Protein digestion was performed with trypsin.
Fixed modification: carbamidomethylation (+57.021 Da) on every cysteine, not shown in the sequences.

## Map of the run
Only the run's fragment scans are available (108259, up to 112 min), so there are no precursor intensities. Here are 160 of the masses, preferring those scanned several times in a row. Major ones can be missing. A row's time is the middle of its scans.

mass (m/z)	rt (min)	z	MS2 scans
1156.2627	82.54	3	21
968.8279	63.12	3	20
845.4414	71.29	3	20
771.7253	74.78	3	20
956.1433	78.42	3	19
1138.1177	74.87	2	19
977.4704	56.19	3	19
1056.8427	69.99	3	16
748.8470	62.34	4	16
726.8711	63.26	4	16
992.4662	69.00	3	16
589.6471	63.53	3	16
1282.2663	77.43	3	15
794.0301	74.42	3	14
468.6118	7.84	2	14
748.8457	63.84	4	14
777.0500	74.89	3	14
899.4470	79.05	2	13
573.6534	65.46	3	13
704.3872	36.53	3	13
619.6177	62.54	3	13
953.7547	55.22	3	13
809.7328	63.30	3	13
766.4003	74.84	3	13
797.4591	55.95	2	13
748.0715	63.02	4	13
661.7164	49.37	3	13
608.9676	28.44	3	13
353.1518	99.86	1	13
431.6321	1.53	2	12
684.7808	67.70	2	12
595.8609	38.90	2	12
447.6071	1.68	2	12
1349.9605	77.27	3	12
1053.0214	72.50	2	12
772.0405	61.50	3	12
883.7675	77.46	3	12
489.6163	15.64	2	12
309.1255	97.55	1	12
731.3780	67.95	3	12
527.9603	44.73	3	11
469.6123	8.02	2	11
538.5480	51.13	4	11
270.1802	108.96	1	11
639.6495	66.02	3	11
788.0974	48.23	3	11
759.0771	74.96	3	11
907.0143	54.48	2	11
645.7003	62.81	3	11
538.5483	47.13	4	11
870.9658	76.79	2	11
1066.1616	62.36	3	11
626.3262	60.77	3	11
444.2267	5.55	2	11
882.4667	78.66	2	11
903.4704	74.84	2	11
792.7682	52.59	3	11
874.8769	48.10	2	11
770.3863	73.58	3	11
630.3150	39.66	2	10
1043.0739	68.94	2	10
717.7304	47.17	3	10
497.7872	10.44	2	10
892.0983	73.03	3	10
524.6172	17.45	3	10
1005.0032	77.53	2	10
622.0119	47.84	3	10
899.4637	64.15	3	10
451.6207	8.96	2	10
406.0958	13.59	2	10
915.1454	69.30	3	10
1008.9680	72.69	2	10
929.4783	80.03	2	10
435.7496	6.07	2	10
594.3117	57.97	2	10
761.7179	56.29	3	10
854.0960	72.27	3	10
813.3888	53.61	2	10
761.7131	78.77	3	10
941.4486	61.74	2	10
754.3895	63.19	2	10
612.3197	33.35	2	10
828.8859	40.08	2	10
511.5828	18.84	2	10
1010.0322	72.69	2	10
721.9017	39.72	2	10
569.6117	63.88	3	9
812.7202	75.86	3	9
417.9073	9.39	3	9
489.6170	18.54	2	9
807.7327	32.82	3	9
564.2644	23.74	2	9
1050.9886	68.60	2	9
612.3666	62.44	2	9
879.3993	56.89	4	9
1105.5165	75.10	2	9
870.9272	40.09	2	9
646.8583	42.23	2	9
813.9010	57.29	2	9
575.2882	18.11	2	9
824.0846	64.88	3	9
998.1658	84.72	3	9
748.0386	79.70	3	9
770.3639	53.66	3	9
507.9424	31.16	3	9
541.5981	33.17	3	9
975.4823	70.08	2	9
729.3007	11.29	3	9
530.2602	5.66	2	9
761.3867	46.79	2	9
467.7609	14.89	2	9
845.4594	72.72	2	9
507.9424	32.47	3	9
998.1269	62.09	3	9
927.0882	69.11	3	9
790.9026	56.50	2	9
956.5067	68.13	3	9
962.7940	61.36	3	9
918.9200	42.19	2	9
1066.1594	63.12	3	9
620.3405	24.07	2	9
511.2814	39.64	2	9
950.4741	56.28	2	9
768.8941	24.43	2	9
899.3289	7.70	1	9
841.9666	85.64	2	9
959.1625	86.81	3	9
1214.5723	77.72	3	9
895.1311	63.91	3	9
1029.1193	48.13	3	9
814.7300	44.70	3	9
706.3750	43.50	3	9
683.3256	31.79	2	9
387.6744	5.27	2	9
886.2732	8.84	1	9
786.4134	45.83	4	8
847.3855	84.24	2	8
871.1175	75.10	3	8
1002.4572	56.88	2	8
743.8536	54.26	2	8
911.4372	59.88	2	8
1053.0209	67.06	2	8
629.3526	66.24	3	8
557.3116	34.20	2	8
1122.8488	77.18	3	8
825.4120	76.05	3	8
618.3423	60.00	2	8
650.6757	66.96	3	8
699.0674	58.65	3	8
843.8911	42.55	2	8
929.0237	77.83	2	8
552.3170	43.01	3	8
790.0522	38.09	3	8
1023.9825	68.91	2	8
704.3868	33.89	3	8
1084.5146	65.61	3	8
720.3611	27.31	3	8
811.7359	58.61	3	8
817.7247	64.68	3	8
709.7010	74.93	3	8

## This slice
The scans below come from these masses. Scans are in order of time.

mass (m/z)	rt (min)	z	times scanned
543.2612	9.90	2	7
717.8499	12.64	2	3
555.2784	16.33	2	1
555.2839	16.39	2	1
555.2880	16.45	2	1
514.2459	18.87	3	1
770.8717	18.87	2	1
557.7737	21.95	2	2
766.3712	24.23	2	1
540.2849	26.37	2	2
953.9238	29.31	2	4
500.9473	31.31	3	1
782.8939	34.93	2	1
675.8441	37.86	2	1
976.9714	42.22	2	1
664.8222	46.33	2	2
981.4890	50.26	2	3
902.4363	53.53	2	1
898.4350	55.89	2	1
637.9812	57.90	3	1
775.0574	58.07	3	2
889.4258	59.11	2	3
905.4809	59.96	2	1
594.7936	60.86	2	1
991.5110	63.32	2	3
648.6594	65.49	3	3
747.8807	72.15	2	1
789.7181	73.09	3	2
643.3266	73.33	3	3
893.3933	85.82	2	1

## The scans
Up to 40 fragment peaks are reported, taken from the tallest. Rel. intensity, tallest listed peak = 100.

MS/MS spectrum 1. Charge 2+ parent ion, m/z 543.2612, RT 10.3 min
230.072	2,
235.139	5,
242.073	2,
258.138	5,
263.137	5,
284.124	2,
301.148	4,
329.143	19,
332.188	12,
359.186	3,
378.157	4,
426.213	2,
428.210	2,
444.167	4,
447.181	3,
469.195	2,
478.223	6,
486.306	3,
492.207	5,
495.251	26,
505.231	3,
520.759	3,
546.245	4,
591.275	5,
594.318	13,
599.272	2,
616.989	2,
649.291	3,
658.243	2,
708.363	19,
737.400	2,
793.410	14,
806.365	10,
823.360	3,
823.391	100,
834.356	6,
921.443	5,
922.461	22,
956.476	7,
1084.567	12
Identified fragments: y3 at 332.188, y4 at 495.251, y5 at 594.318, y6 at 708.363, y7 at 823.391, y8 at 922.461, b2 at 263.137, b3 at 378.157, b4 at 492.207, b5 at 591.275, y2-NH3 at 258.138, y4-NH3 at 478.223, y7-NH3 at 806.365, a2 at 235.139, internal VDN at 329.143, internal VDNV at 428.210
Top hit: YVDNVYGQK (99%)

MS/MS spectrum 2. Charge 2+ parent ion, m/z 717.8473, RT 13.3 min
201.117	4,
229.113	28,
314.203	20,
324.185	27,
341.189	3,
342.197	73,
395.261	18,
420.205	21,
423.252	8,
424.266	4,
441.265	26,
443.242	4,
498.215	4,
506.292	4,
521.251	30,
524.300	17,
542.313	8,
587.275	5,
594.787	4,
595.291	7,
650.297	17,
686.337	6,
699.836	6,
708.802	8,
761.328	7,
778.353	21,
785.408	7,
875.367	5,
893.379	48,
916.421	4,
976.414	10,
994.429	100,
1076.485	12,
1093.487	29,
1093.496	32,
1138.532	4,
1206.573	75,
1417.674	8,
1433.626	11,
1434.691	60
Identified fragments: y4 at 420.205, y5 at 521.251, y6 at 650.297, y7 at 778.353, y8 at 893.379, y9 at 994.429, y10 at 1093.496, y11 at 1206.573, b2 at 229.113, b3 at 342.197, b4 at 441.265, b5 at 542.313, b7 at 785.408, y7-NH3 at 761.328, y8-H2O at 875.367, y9-H2O at 976.414, y10-NH3 at 1076.485, y11-H2O 2+ at 594.787, b3-H2O at 324.185, b4-H2O at 423.252, b5-H2O at 524.300, a3 at 314.203, prec at 1434.691
Top hit: EVIVTDQETGESK (99%)

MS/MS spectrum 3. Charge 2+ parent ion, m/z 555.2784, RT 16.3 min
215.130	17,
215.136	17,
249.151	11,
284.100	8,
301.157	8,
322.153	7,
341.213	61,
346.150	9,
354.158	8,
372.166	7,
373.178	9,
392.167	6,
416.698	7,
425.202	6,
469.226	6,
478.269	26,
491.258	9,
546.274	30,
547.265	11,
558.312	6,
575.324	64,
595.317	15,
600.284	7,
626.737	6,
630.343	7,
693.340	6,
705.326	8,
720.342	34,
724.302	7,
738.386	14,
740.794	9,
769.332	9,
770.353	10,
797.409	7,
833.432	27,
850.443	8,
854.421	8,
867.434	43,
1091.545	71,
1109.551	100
Identified fragments: y3 at 341.213, y4 at 478.269, y5 at 575.324, y6 at 738.386, y7 at 867.434, b3 at 372.166, b6 at 769.332, y5-NH3 at 558.312, b3-H2O at 354.158, a2 at 215.136, prec-H2O 2+ at 546.274, prec at 1109.551
Top hit: ELEYPHPPK (95%)

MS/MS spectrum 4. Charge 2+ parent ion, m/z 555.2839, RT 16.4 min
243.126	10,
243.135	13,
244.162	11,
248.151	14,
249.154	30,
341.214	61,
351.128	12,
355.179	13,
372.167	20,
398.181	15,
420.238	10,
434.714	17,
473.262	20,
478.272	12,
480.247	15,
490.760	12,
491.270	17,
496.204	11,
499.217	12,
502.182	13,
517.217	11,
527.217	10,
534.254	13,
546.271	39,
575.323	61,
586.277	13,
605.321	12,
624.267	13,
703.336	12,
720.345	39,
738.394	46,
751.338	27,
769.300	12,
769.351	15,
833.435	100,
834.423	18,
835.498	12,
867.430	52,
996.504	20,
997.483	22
The same precursor as scan 3 and at about the same time. The peaks in common include that scan's b3, y3, y4, y5, y6 and y7.
Identified fragments: y2 at 244.162, y3 at 341.214, y4 at 478.272, y5 at 575.323, y6 at 738.394, y7 at 867.430, y8 2+ at 490.760, b2 at 243.135, b3 at 372.167, b6 at 769.351, b4-H2O at 517.217, b6-H2O at 751.338, prec-H2O 2+ at 546.271, internal YPH at 398.181, internal EYPH at 527.217
Top hit: ELEYPHPPK (99%)

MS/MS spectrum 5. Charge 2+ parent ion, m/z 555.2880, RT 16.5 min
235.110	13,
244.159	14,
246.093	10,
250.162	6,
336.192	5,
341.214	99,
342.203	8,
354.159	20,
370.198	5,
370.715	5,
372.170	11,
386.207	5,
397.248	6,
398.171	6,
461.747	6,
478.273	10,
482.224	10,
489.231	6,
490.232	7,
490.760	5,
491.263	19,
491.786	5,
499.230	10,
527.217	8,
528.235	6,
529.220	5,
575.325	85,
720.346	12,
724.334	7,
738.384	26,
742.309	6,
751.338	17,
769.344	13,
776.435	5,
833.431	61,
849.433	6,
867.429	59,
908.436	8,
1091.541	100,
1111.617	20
Same precursor as scan 4 and at about the same time. Recurring here: scan 4's b6, y2, y3, y4, y5, y6, y7 and y8 2+.
Identified fragments: y2 at 244.159, y3 at 341.214, y4 at 478.273, y5 at 575.325, y6 at 738.384, y7 at 867.429, y8 2+ at 490.760, b3 at 372.170, b6 at 769.344, b8 2+ at 482.224, b3-H2O at 354.159, b6-H2O at 751.338, internal EYPH at 527.217
Top hit: ELEYPHPPK (90%)

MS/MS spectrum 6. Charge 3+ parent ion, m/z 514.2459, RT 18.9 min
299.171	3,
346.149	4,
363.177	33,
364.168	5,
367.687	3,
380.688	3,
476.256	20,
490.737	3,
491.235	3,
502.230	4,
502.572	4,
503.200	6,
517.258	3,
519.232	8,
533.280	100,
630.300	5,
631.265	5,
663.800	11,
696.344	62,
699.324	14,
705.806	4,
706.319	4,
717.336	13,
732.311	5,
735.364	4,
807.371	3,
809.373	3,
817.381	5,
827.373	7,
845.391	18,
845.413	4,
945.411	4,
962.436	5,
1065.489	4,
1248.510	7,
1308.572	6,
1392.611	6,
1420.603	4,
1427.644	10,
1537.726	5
Identified fragments: y3 at 363.177, y4 at 476.256, y5 at 533.280, y6 at 696.344, y12 2+ at 663.800, y13 at 1427.644, b6 at 630.300, b7 at 717.336, b8 at 845.391, b10 at 1065.489, y3-NH3 at 346.149, y7-NH3 at 807.371, y12-H2O at 1308.572, y13-NH3 2+ at 705.806, b7-H2O at 699.324, b8-H2O at 827.373
Top hit: LTKDDGSQYGLGMR (99%)

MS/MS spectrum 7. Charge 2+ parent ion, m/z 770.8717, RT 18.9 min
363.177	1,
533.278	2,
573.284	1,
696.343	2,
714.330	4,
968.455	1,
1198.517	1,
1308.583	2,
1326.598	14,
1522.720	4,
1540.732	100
Same neutral mass as scan 6, at another charge and at about the same time. Shared peaks include that scan's y3, y5 and y6.
Identified fragments: y3 at 363.177, y5 at 533.278, y6 at 696.343, y9 at 968.455, y11 at 1198.517, y12 at 1326.598, y13 2+ at 714.330, b5 at 573.284, y12-H2O at 1308.583, prec at 1540.732
Top hit: LTKDDGSQYGLGMR (99%)

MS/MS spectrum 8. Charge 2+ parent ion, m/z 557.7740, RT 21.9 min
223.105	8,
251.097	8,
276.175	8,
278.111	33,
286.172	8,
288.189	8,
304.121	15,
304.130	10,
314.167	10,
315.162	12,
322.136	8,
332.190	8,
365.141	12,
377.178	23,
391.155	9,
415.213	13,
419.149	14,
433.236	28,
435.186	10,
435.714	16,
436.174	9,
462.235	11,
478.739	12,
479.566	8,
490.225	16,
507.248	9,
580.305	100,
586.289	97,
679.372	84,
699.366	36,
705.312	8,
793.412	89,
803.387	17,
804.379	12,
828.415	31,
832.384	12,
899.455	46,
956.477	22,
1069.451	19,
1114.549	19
Identified fragments: y3 at 332.190, y4 at 433.236, y5 at 580.305, y6 at 679.372, y7 at 793.412, y8 at 956.477, y8 2+ at 478.739, b3 at 322.136, b4 at 436.174, y3-NH3 at 315.162, b3-H2O at 304.130, b4-NH3 at 419.149, prec at 1114.549, internal YN at 278.111, internal SYN at 365.141, internal YNV at 377.178
Top hit: ASYNVFTANK (99%)

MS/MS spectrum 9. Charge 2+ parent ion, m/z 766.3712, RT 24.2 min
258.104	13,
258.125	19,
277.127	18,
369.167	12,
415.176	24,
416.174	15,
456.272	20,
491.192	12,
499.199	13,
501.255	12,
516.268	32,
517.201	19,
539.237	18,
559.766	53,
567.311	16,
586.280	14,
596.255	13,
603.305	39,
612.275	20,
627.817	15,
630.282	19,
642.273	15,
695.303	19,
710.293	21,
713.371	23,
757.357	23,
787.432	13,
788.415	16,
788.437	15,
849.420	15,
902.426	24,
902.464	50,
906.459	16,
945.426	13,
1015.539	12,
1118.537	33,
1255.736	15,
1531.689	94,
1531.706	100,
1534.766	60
Identified fragments: y5 at 516.268, y6 at 603.305, y8 at 787.432, y9 at 902.464, y10 at 1015.539, b4 at 517.201, b5 at 630.282, y6-NH3 at 586.280, y12-NH3 2+ at 627.817, b4-H2O at 499.199, b5-H2O at 612.275, prec-H2O 2+ at 757.357
Top hit: MEQQIDALSGPQSK (90%)

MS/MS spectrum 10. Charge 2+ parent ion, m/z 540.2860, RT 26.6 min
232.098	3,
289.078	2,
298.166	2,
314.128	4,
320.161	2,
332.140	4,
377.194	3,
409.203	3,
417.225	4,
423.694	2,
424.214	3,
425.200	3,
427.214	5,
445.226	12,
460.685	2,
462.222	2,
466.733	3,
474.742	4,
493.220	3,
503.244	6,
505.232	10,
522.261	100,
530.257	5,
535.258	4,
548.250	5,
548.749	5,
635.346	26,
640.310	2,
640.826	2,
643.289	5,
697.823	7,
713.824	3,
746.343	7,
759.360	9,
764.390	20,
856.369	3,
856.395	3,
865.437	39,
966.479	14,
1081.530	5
Identified fragments: y4 at 522.261, y5 at 635.346, y6 at 764.390, y7 at 865.437, y8 at 966.479, b4 at 445.226, y4-NH3 at 505.232, y7-H2O 2+ at 424.214, y8-H2O 2+ at 474.742, b4-H2O at 427.214, internal TTE at 332.140, internal EIPY at 503.244
Top hit: LTTEIPYSR (99%)

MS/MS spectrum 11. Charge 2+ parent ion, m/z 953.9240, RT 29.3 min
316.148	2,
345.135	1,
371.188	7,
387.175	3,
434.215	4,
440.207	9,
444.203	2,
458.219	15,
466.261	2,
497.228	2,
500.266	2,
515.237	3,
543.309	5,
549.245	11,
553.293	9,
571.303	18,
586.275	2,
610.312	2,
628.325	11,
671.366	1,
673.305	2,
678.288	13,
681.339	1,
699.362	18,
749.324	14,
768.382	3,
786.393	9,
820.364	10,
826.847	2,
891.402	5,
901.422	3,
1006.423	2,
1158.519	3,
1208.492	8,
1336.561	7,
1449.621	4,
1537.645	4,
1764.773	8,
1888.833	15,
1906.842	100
Identified fragments: y4 at 434.215, y5 at 549.245, y6 at 678.288, y7 at 749.324, y8 at 820.364, y9 at 891.402, y10 at 1006.423, y12 at 1208.492, y15 at 1449.621, y18 at 1764.773, b4 at 371.188, b5 at 458.219, b6 at 571.303, b7 at 628.325, b8 at 699.362, b9 at 786.393, b10 at 901.422, b13 at 1158.519, y3-NH3 at 316.148, b5-H2O at 440.207, b6-H2O at 553.293, b7-H2O at 610.312, b9-H2O at 768.382, a6 at 543.309, a8 at 671.366, prec at 1906.842
Top hit: AAIDSLGASDDAAAEDTDAK (99%)

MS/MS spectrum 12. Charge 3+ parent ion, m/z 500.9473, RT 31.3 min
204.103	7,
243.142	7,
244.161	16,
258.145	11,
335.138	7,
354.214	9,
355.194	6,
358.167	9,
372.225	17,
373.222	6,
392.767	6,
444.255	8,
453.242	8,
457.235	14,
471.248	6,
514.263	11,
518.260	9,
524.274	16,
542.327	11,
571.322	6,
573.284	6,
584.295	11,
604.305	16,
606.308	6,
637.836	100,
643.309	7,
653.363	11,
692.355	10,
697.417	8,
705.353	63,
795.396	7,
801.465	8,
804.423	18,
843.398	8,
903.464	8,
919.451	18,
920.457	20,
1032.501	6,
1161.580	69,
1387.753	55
Identified fragments: y2 at 244.161, y3 at 372.225, y5 at 604.305, y6 at 705.353, y7 at 804.423, y8 at 919.451, y9 2+ at 524.274, y11 at 1161.580, y12 2+ at 637.836, y13 at 1387.753, b7 at 697.417, y3-NH3 at 355.194, internal GGK at 243.142, internal GGKD at 358.167, y8 M+1 at 920.457
Top hit: ILIGGKDVTTMQPK (99%)

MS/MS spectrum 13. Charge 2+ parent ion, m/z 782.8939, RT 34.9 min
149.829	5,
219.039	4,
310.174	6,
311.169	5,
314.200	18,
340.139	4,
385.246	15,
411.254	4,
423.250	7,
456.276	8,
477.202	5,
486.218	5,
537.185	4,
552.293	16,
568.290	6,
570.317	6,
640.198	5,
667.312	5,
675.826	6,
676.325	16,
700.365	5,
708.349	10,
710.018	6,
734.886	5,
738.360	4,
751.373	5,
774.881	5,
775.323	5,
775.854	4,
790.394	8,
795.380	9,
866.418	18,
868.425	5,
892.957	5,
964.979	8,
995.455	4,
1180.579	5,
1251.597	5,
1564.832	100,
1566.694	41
Identified fragments: y2 at 310.174, y3 at 423.250, y4 at 552.293, y6 at 738.360, y7 at 795.380, y8 at 866.418, y9 at 995.455, y13 2+ at 675.826, b3 at 314.200, b4 at 385.246, b5 at 456.276, b6 at 570.317, y13-NH3 2+ at 667.312
Top hit: TLVAANEAGADEIYK (99%)

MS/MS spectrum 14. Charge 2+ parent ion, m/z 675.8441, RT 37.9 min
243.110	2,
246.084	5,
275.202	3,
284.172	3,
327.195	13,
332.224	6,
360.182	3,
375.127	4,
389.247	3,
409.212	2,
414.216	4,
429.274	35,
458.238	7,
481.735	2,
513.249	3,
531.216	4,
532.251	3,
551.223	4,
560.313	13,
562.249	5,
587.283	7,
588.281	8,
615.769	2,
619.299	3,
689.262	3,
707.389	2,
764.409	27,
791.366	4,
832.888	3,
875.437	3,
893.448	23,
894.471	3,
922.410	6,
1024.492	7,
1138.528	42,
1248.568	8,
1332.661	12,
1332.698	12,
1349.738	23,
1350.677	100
Identified fragments: y2 at 275.202, y3 at 332.224, y4 at 429.274, y5 at 560.313, y6 at 707.389, y7 at 764.409, y8 at 893.448, y9 at 1024.492, y10 at 1138.528, y11 2+ at 619.299, b3 at 327.195, b4 at 458.238, b5 at 587.283, b7 at 791.366, b8 at 922.410, y8-H2O at 875.437, prec at 1350.677, internal NME at 375.127, internal MPGK at 414.216
Top hit: LVNMEGFMPGKK (99%)

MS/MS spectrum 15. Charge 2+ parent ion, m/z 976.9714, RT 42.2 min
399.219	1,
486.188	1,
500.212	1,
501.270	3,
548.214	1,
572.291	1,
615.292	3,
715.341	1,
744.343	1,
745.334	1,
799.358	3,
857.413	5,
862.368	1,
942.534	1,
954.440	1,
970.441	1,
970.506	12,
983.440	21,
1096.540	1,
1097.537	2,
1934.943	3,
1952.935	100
Identified fragments: y7 at 799.358, y9 at 983.440, y10 at 1096.540, b4 at 399.219, b6 at 615.292, b7 at 744.343, b8 at 857.413, b9 at 970.506, prec at 1952.935, y10 M+1 at 1097.537
Top hit: PVTTTDELIPSGETSSYR (90%)

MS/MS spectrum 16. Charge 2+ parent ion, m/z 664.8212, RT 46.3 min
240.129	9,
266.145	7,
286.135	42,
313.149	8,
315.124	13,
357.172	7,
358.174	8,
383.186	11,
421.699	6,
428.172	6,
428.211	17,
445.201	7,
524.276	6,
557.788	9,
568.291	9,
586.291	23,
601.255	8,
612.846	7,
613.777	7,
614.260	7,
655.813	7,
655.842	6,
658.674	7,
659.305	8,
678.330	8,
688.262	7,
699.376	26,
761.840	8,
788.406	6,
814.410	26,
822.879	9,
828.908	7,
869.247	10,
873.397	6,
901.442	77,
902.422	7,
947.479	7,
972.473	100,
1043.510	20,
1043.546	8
Identified fragments: y4 at 586.291, y5 at 699.376, y6 at 814.410, y7 at 901.442, y8 at 972.473, y9 at 1043.510, b3 at 286.135, b4 at 357.172, b5 at 428.211, y4-H2O at 568.291, prec-H2O 2+ at 655.813
Top hit: GDIAASDITFYR (99%)

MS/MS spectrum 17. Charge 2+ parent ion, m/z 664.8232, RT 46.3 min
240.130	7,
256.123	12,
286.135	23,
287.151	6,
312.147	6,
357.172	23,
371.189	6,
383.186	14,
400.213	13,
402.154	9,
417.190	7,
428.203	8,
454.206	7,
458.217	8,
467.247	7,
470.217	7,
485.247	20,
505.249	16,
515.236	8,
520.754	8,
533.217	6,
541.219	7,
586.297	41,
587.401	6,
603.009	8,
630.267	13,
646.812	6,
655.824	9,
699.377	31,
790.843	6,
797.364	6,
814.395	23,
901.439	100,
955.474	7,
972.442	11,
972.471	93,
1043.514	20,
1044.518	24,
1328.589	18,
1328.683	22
The same precursor as scan 16 and at about the same time. Shared peaks include scan 16's b4, b5, y4, y5, y6, y7, y8 and y9.
Identified fragments: y3 at 485.247, y4 at 586.297, y5 at 699.377, y6 at 814.395, y7 at 901.439, y8 at 972.471, y9 at 1043.514, b3 at 286.135, b4 at 357.172, b5 at 428.203, b6 at 515.236, b7 at 630.267, y6-NH3 at 797.364, a5 at 400.213, prec-H2O 2+ at 655.824, internal DIAA at 371.189, y9 M+1 at 1044.518
Top hit: GDIAASDITFYR (99%)

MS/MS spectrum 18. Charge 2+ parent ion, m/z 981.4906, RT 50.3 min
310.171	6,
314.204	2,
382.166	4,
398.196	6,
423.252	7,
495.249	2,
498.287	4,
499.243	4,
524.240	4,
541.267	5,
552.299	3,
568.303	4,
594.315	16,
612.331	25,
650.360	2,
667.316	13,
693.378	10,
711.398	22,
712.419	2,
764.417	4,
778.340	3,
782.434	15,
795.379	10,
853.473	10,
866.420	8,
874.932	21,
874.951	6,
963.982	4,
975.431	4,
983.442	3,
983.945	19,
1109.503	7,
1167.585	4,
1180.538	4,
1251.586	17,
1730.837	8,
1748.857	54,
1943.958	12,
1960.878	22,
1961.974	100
Relative to scan 13, the neutral mass is about 397.19 Da heavier. Recurring here: that scan's y2, y3, y4, y7 and y8. Shifted by that mass: that scan's b3 to 711.398 (b7 here), b4 to 782.434 (b8 here), b5 to 853.473 (b9 here).
Identified fragments: y2 at 310.171, y3 at 423.252, y4 at 552.299, y7 at 795.379, y8 at 866.420, y10 at 1109.503, y11 at 1180.538, y12 at 1251.586, y17 at 1748.857, y17 2+ at 874.932, b4 at 398.196, b5 at 499.243, b6 at 612.331, b7 at 711.398, b8 at 782.434, b9 at 853.473, b12 at 1167.585, y13-NH3 2+ at 667.316, y17-H2O at 1730.837, b6-H2O at 594.315, b8-H2O at 764.417, prec at 1961.974, internal TLV at 314.204, internal PSTLV at 498.287
Top hit: VNPSTLVAANEAGADEIYK (99%)

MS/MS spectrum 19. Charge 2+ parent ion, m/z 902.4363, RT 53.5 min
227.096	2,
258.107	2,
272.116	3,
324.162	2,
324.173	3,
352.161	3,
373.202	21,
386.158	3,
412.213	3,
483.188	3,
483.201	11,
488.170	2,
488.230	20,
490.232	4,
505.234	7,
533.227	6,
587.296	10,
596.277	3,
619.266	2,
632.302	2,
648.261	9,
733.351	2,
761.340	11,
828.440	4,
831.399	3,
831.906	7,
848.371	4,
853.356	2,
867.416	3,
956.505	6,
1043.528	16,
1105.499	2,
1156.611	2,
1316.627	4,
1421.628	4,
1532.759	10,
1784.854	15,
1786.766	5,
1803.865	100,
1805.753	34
Identified fragments: y3 at 373.202, y4 at 488.230, y5 at 587.296, y7 at 828.440, y9 at 956.505, y10 at 1043.528, y11 at 1156.611, y15 at 1532.759, y16 2+ at 831.399, b5 at 386.158, b6 at 533.227, b7 at 648.261, b8 at 761.340, b9 at 848.371, b14 at 1316.627, a6 at 505.234, prec at 1803.865, internal AEG at 258.107
Top hit: AAEGGFDISGAQIVDPEK (99%)

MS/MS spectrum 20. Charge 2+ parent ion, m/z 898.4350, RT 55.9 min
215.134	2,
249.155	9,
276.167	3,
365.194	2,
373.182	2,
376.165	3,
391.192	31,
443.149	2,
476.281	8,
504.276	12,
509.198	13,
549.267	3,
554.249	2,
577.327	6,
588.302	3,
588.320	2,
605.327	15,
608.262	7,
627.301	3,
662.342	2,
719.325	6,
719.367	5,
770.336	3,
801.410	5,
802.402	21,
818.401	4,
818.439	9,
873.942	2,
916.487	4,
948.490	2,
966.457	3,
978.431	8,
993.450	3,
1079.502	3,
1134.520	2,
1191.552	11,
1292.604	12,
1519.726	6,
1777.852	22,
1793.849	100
Identified fragments: y4 at 509.198, y5 at 608.262, y7 at 818.401, y8 at 978.431, y10 at 1134.520, y11 at 1191.552, y12 at 1292.604, y14 at 1519.726, b3 at 391.192, b4 at 504.276, b5 at 605.327, b6 at 662.342, b7 at 719.367, b8 at 818.439, y3-H2O at 376.165, b3-H2O at 373.182, b5-NH3 at 588.302, b8-NH3 at 801.410, a2 at 249.155, a4 at 476.281, a5 at 577.327
Top hit: YLNITGGVCPIVDCSK (99%)

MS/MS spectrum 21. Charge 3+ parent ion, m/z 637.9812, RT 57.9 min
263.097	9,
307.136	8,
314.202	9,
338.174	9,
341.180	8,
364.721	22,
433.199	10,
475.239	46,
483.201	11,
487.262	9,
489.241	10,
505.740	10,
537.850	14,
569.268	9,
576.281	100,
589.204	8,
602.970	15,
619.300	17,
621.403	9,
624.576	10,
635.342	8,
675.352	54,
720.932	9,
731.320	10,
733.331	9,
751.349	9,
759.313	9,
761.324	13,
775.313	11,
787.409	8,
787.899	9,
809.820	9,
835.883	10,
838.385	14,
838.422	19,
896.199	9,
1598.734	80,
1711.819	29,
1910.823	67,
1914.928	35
Identified fragments: y4 at 475.239, y5 at 576.281, y6 at 675.352, y7 at 838.422, y12 2+ at 751.349, y13 at 1598.734, y14 at 1711.819, b3 at 314.202, b10 2+ at 619.300, internal PKD at 341.180, internal PKDYPC at 761.324
Top hit: SLLPKDYPCYVTGWGR (90%)

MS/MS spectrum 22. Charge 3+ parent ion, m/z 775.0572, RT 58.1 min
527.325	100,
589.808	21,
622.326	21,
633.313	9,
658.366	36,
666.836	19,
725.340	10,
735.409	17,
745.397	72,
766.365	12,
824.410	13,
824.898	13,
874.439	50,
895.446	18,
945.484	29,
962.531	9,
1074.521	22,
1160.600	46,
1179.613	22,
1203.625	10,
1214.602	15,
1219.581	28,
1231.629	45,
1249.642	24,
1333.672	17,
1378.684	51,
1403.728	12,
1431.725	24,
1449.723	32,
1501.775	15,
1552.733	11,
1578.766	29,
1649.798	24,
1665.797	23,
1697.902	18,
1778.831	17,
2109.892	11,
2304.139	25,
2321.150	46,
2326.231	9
Identified fragments: y5 at 527.325, y6 at 658.366, y7 at 745.397, y8 at 874.439, y9 at 945.484, y10 at 1074.521, b6 at 622.326, b7 at 735.409, b9 at 962.531, b11 2+ at 589.808, b12 at 1249.642, b13 at 1378.684, b14 at 1449.723, b15 at 1578.766, b16 at 1665.797, b11-H2O at 1160.600, b12-H2O at 1231.629, b14-H2O at 1431.725, b17-H2O at 1778.831
Top hit: VSHANILNIDTAEAESMPGVVR (90%)

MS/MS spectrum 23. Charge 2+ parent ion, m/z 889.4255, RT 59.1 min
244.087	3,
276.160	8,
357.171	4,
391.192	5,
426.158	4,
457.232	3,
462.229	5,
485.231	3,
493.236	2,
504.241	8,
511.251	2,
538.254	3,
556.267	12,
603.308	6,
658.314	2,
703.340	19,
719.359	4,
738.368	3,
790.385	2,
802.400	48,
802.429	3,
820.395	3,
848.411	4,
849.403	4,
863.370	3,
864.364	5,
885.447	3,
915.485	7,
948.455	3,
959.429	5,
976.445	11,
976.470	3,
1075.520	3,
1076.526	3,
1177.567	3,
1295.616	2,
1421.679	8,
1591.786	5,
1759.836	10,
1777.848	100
Identified fragments: y3 at 391.192, y4 at 462.229, y8 at 802.400, y9 at 915.485, y10 at 1075.520, y10 2+ at 538.254, y13 at 1421.679, y15 at 1591.786, b4 at 357.171, b5 at 485.231, b6 at 556.267, b7 at 703.340, b8 at 863.370, b9 at 976.445, b9-NH3 at 959.429, a9 at 948.455, prec at 1777.848, y10 M+1 at 1076.526
Top hit: GEGLQAFCIPGSVADTR (99%)

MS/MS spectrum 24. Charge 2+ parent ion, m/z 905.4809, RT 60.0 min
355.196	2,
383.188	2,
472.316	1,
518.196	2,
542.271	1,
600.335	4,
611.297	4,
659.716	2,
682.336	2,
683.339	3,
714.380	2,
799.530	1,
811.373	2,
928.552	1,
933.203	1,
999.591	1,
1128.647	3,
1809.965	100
Identified fragments: y4 at 472.316, y8 at 928.552, y9 at 999.591, y10 at 1128.647, y11 2+ at 600.335, y13 2+ at 714.380, b4 at 383.188, b6 at 611.297, b7 at 682.336, b8 at 811.373, a4 at 355.196, prec at 1809.965
Top hit: [-17.0265]-QSAILDAEAEKQAAILR (90%)

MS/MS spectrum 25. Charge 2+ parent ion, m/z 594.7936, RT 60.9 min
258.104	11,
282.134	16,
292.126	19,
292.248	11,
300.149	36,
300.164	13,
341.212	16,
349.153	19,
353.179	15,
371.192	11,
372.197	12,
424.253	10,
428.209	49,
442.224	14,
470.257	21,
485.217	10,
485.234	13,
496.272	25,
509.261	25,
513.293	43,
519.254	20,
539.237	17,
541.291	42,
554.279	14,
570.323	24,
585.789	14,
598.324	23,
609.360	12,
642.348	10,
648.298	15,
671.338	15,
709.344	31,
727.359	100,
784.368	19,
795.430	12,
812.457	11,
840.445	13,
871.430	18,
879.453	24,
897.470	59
Identified fragments: y2 at 292.126, y3 at 349.153, y5 at 519.254, y6 at 648.298, b3 at 300.149, b5 at 470.257, b6 at 541.291, b8 at 727.359, b9 at 840.445, b10 at 897.470, y9-H2O at 871.430, b8-H2O at 709.344, b10-H2O at 879.453, prec-H2O 2+ at 585.789, internal ELGA at 371.192
Top hit: AVELGAEGIGLC (99%)

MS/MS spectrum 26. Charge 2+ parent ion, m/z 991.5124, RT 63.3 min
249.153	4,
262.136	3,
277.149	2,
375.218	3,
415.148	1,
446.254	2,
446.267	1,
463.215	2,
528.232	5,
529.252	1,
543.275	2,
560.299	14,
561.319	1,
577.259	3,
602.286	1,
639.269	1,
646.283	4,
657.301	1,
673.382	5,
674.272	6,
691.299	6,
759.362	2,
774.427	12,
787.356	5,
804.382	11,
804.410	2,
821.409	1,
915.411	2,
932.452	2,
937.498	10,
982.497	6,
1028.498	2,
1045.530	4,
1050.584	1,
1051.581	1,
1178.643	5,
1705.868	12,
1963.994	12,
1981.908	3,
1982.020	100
Identified fragments: y2 at 262.136, y3 at 375.218, y4 at 446.267, y5 at 560.299, y6 at 673.382, y7 at 774.427, y8 at 937.498, y9 at 1050.584, y10 at 1178.643, y15 at 1705.868, b2 at 277.149, b4 at 463.215, b5 at 577.259, b6 at 691.299, b7 at 804.382, b8 at 932.452, b9 at 1045.530, y5-NH3 at 543.275, b6-NH3 at 674.272, b7-NH3 at 787.356, b8-NH3 at 915.411, b9-NH3 at 1028.498, prec-H2O 2+ at 982.497, prec at 1982.020, y9 M+1 at 1051.581
Top hit: YIADNNIQLYTINAIDK (99%)

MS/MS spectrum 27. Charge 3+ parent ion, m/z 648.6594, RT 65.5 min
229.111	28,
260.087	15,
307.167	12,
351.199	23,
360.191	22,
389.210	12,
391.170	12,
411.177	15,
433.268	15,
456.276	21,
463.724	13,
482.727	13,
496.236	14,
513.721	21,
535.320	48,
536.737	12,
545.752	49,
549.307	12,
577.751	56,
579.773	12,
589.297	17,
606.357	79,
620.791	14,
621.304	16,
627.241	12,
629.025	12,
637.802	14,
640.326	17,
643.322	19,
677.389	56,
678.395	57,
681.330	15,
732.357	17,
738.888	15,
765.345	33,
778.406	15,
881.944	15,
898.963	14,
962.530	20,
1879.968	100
Identified fragments: y3 at 351.199, y5 at 535.320, y6 at 606.357, y7 at 677.389, y10 at 962.530, y17 2+ at 898.963, b6 at 732.357, b10 2+ at 577.751, b8-H2O 2+ at 482.727, internal SGD at 260.087, internal LDKV at 456.276
Top hit: M[+15.9949]ELDKVYSGDIAAAIGFK (90%)

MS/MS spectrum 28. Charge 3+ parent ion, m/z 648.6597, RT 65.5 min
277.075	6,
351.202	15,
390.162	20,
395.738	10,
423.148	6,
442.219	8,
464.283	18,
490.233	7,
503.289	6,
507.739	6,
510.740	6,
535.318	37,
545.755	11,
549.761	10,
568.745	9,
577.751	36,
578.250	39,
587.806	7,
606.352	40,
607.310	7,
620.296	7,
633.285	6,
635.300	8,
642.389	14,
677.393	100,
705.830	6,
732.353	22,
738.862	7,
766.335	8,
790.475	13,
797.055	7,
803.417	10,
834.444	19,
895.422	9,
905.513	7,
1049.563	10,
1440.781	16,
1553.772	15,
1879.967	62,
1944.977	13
The same precursor as scan 27 and at about the same time. Shared peaks include scan 27's b6, b10 2+, y3, y5, y6 and y7.
Identified fragments: y3 at 351.202, y4 at 464.283, y5 at 535.318, y6 at 606.352, y7 at 677.393, y8 at 790.475, y8 2+ at 395.738, y9 at 905.513, y11 at 1049.563, y16 2+ at 834.444, b3 at 390.162, b5 at 633.285, b6 at 732.353, b7 at 895.422, b10 2+ at 577.751, b10-H2O 2+ at 568.745, internal YSGD at 423.148, b10 2+ M+1 at 578.250
Top hit: M[+15.9949]ELDKVYSGDIAAAIGFK (99%)

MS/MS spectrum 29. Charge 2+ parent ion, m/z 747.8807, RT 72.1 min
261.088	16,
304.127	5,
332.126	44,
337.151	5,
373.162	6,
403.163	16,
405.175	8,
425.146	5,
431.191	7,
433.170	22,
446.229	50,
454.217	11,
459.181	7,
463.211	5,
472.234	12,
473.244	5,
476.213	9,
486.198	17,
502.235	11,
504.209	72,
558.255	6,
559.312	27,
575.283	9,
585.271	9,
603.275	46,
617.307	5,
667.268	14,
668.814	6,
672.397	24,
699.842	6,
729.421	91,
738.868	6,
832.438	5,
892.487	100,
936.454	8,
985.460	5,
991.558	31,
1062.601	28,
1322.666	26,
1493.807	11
Identified fragments: y4 at 446.229, y5 at 559.312, y6 at 672.397, y7 at 729.421, y8 at 892.487, y9 at 991.558, y10 at 1062.601, y12 at 1322.666, b3 at 304.127, b4 at 433.170, b5 at 504.209, b6 at 603.275, b9 at 936.454, b5-H2O at 486.198, b6-H2O at 585.271, a4 at 405.175, a5 at 476.213, a6 at 575.283, prec-H2O 2+ at 738.868, internal ME at 261.088, internal AME at 332.126, internal AMEA at 403.163, internal MEAV at 431.191, internal EAVY at 463.211
Top hit: TAMEAVYGLLGVDR (99%)

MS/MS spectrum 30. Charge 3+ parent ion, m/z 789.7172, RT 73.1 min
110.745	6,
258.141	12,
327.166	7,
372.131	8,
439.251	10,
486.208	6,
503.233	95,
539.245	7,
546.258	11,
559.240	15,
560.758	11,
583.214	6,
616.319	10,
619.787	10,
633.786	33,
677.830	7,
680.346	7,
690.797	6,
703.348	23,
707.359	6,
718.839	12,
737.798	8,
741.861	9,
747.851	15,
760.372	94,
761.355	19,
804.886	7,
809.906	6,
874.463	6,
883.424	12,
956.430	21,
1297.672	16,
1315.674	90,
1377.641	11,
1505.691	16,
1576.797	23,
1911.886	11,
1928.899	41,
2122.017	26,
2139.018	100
Identified fragments: y4 at 503.233, y5 at 616.319, y6 at 703.348, y7 at 760.372, y16 2+ at 883.424, y17 at 1928.899, y19 at 2139.018, b4 at 439.251, b13 2+ at 747.851, b19 at 2122.017, y4-NH3 at 486.208, y17-NH3 at 1911.886, y17-NH3 2+ at 956.430, internal LGS at 258.141, internal DYFL at 539.245
Top hit: DIPLYGTTHADYFLGSIPCAR (90%)

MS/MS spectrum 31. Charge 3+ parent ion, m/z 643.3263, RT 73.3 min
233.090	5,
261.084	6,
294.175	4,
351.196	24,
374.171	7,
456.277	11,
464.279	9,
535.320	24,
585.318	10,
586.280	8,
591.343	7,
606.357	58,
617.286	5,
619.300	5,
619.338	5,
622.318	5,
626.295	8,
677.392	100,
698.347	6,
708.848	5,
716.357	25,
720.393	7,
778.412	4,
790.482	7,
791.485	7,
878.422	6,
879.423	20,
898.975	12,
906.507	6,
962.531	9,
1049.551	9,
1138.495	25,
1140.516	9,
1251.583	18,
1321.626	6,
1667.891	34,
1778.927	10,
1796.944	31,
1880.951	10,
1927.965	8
Compared with scan 27, this peptide measures about 16.00 Da lighter. Recurring here: scan 27's y3, y5, y6, y7, y10 and y17 2+. Moved by the same mass: that scan's b6 to 716.357.
Identified fragments: y2 at 294.175, y3 at 351.196, y4 at 464.279, y5 at 535.320, y6 at 606.357, y7 at 677.392, y8 at 790.482, y10 at 962.531, y11 at 1049.551, y14 2+ at 720.393, y16 at 1667.891, y17 at 1796.944, y17 2+ at 898.975, b2 at 261.084, b3 at 374.171, b5 at 617.286, b6 at 716.357, b7 at 879.423, b10 at 1138.495, b11 at 1251.583, b11 2+ at 626.295, y17-H2O at 1778.927, b6-H2O at 698.347, a2 at 233.090, prec at 1927.965, internal LDKV at 456.277
Top hit: MELDKVYSGDIAAAIGFK (99%)

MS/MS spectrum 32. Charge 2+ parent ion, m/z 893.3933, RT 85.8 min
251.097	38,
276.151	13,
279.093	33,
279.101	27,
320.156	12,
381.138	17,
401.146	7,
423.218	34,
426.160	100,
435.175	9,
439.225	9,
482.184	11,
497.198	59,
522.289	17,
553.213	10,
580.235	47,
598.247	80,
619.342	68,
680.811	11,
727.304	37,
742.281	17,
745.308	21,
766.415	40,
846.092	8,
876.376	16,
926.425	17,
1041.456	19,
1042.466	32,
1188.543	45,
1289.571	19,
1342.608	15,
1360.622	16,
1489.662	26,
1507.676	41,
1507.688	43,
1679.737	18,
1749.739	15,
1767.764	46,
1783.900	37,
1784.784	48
Identified fragments: y2 at 276.151, y3 at 423.218, y4 at 522.289, y5 at 619.342, y6 at 766.415, y7 at 926.425, y8 at 1041.456, y9 at 1188.543, y10 at 1289.571, y11 at 1360.622, y11 2+ at 680.811, y12 at 1507.688, b2 at 279.101, b3 at 426.160, b4 at 497.198, b5 at 598.247, b6 at 745.308, y11-H2O at 1342.608, y12-H2O at 1489.662, b5-H2O at 580.235, b6-H2O at 727.304, a2 at 251.097, internal FAT at 320.156
Top hit: DYFATFDCFPVFEK (99%)

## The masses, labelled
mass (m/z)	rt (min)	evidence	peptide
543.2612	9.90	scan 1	YVDNVYGQK
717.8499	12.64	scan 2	EVIVTDQETGESK
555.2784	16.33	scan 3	ELEYPHPPK
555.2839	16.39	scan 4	ELEYPHPPK
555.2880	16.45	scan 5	ELEYPHPPK
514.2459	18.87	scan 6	LTKDDGSQYGLGMR
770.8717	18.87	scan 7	LTKDDGSQYGLGMR
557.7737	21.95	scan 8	ASYNVFTANK
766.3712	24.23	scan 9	MEQQIDALSGPQSK
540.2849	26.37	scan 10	LTTEIPYSR
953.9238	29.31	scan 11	AAIDSLGASDDAAAEDTDAK
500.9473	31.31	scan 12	ILIGGKDVTTMQPK
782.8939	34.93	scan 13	TLVAANEAGADEIYK
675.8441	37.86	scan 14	LVNMEGFMPGKK
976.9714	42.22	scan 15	PVTTTDELIPSGETSSYR
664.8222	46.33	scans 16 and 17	GDIAASDITFYR
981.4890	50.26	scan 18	VNPSTLVAANEAGADEIYK
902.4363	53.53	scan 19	AAEGGFDISGAQIVDPEK
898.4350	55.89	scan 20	YLNITGGVCPIVDCSK
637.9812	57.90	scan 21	SLLPKDYPCYVTGWGR
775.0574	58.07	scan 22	VSHANILNIDTAEAESMPGVVR
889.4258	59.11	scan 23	GEGLQAFCIPGSVADTR
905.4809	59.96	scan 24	[-17.0265]-QSAILDAEAEKQAAILR
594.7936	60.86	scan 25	AVELGAEGIGLC
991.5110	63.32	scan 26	YIADNNIQLYTINAIDK
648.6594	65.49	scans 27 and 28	M[+15.9949]ELDKVYSGDIAAAIGFK
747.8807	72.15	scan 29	TAMEAVYGLLGVDR
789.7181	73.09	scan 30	DIPLYGTTHADYFLGSIPCAR
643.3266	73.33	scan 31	MELDKVYSGDIAAAIGFK
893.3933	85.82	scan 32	DYFATFDCFPVFEK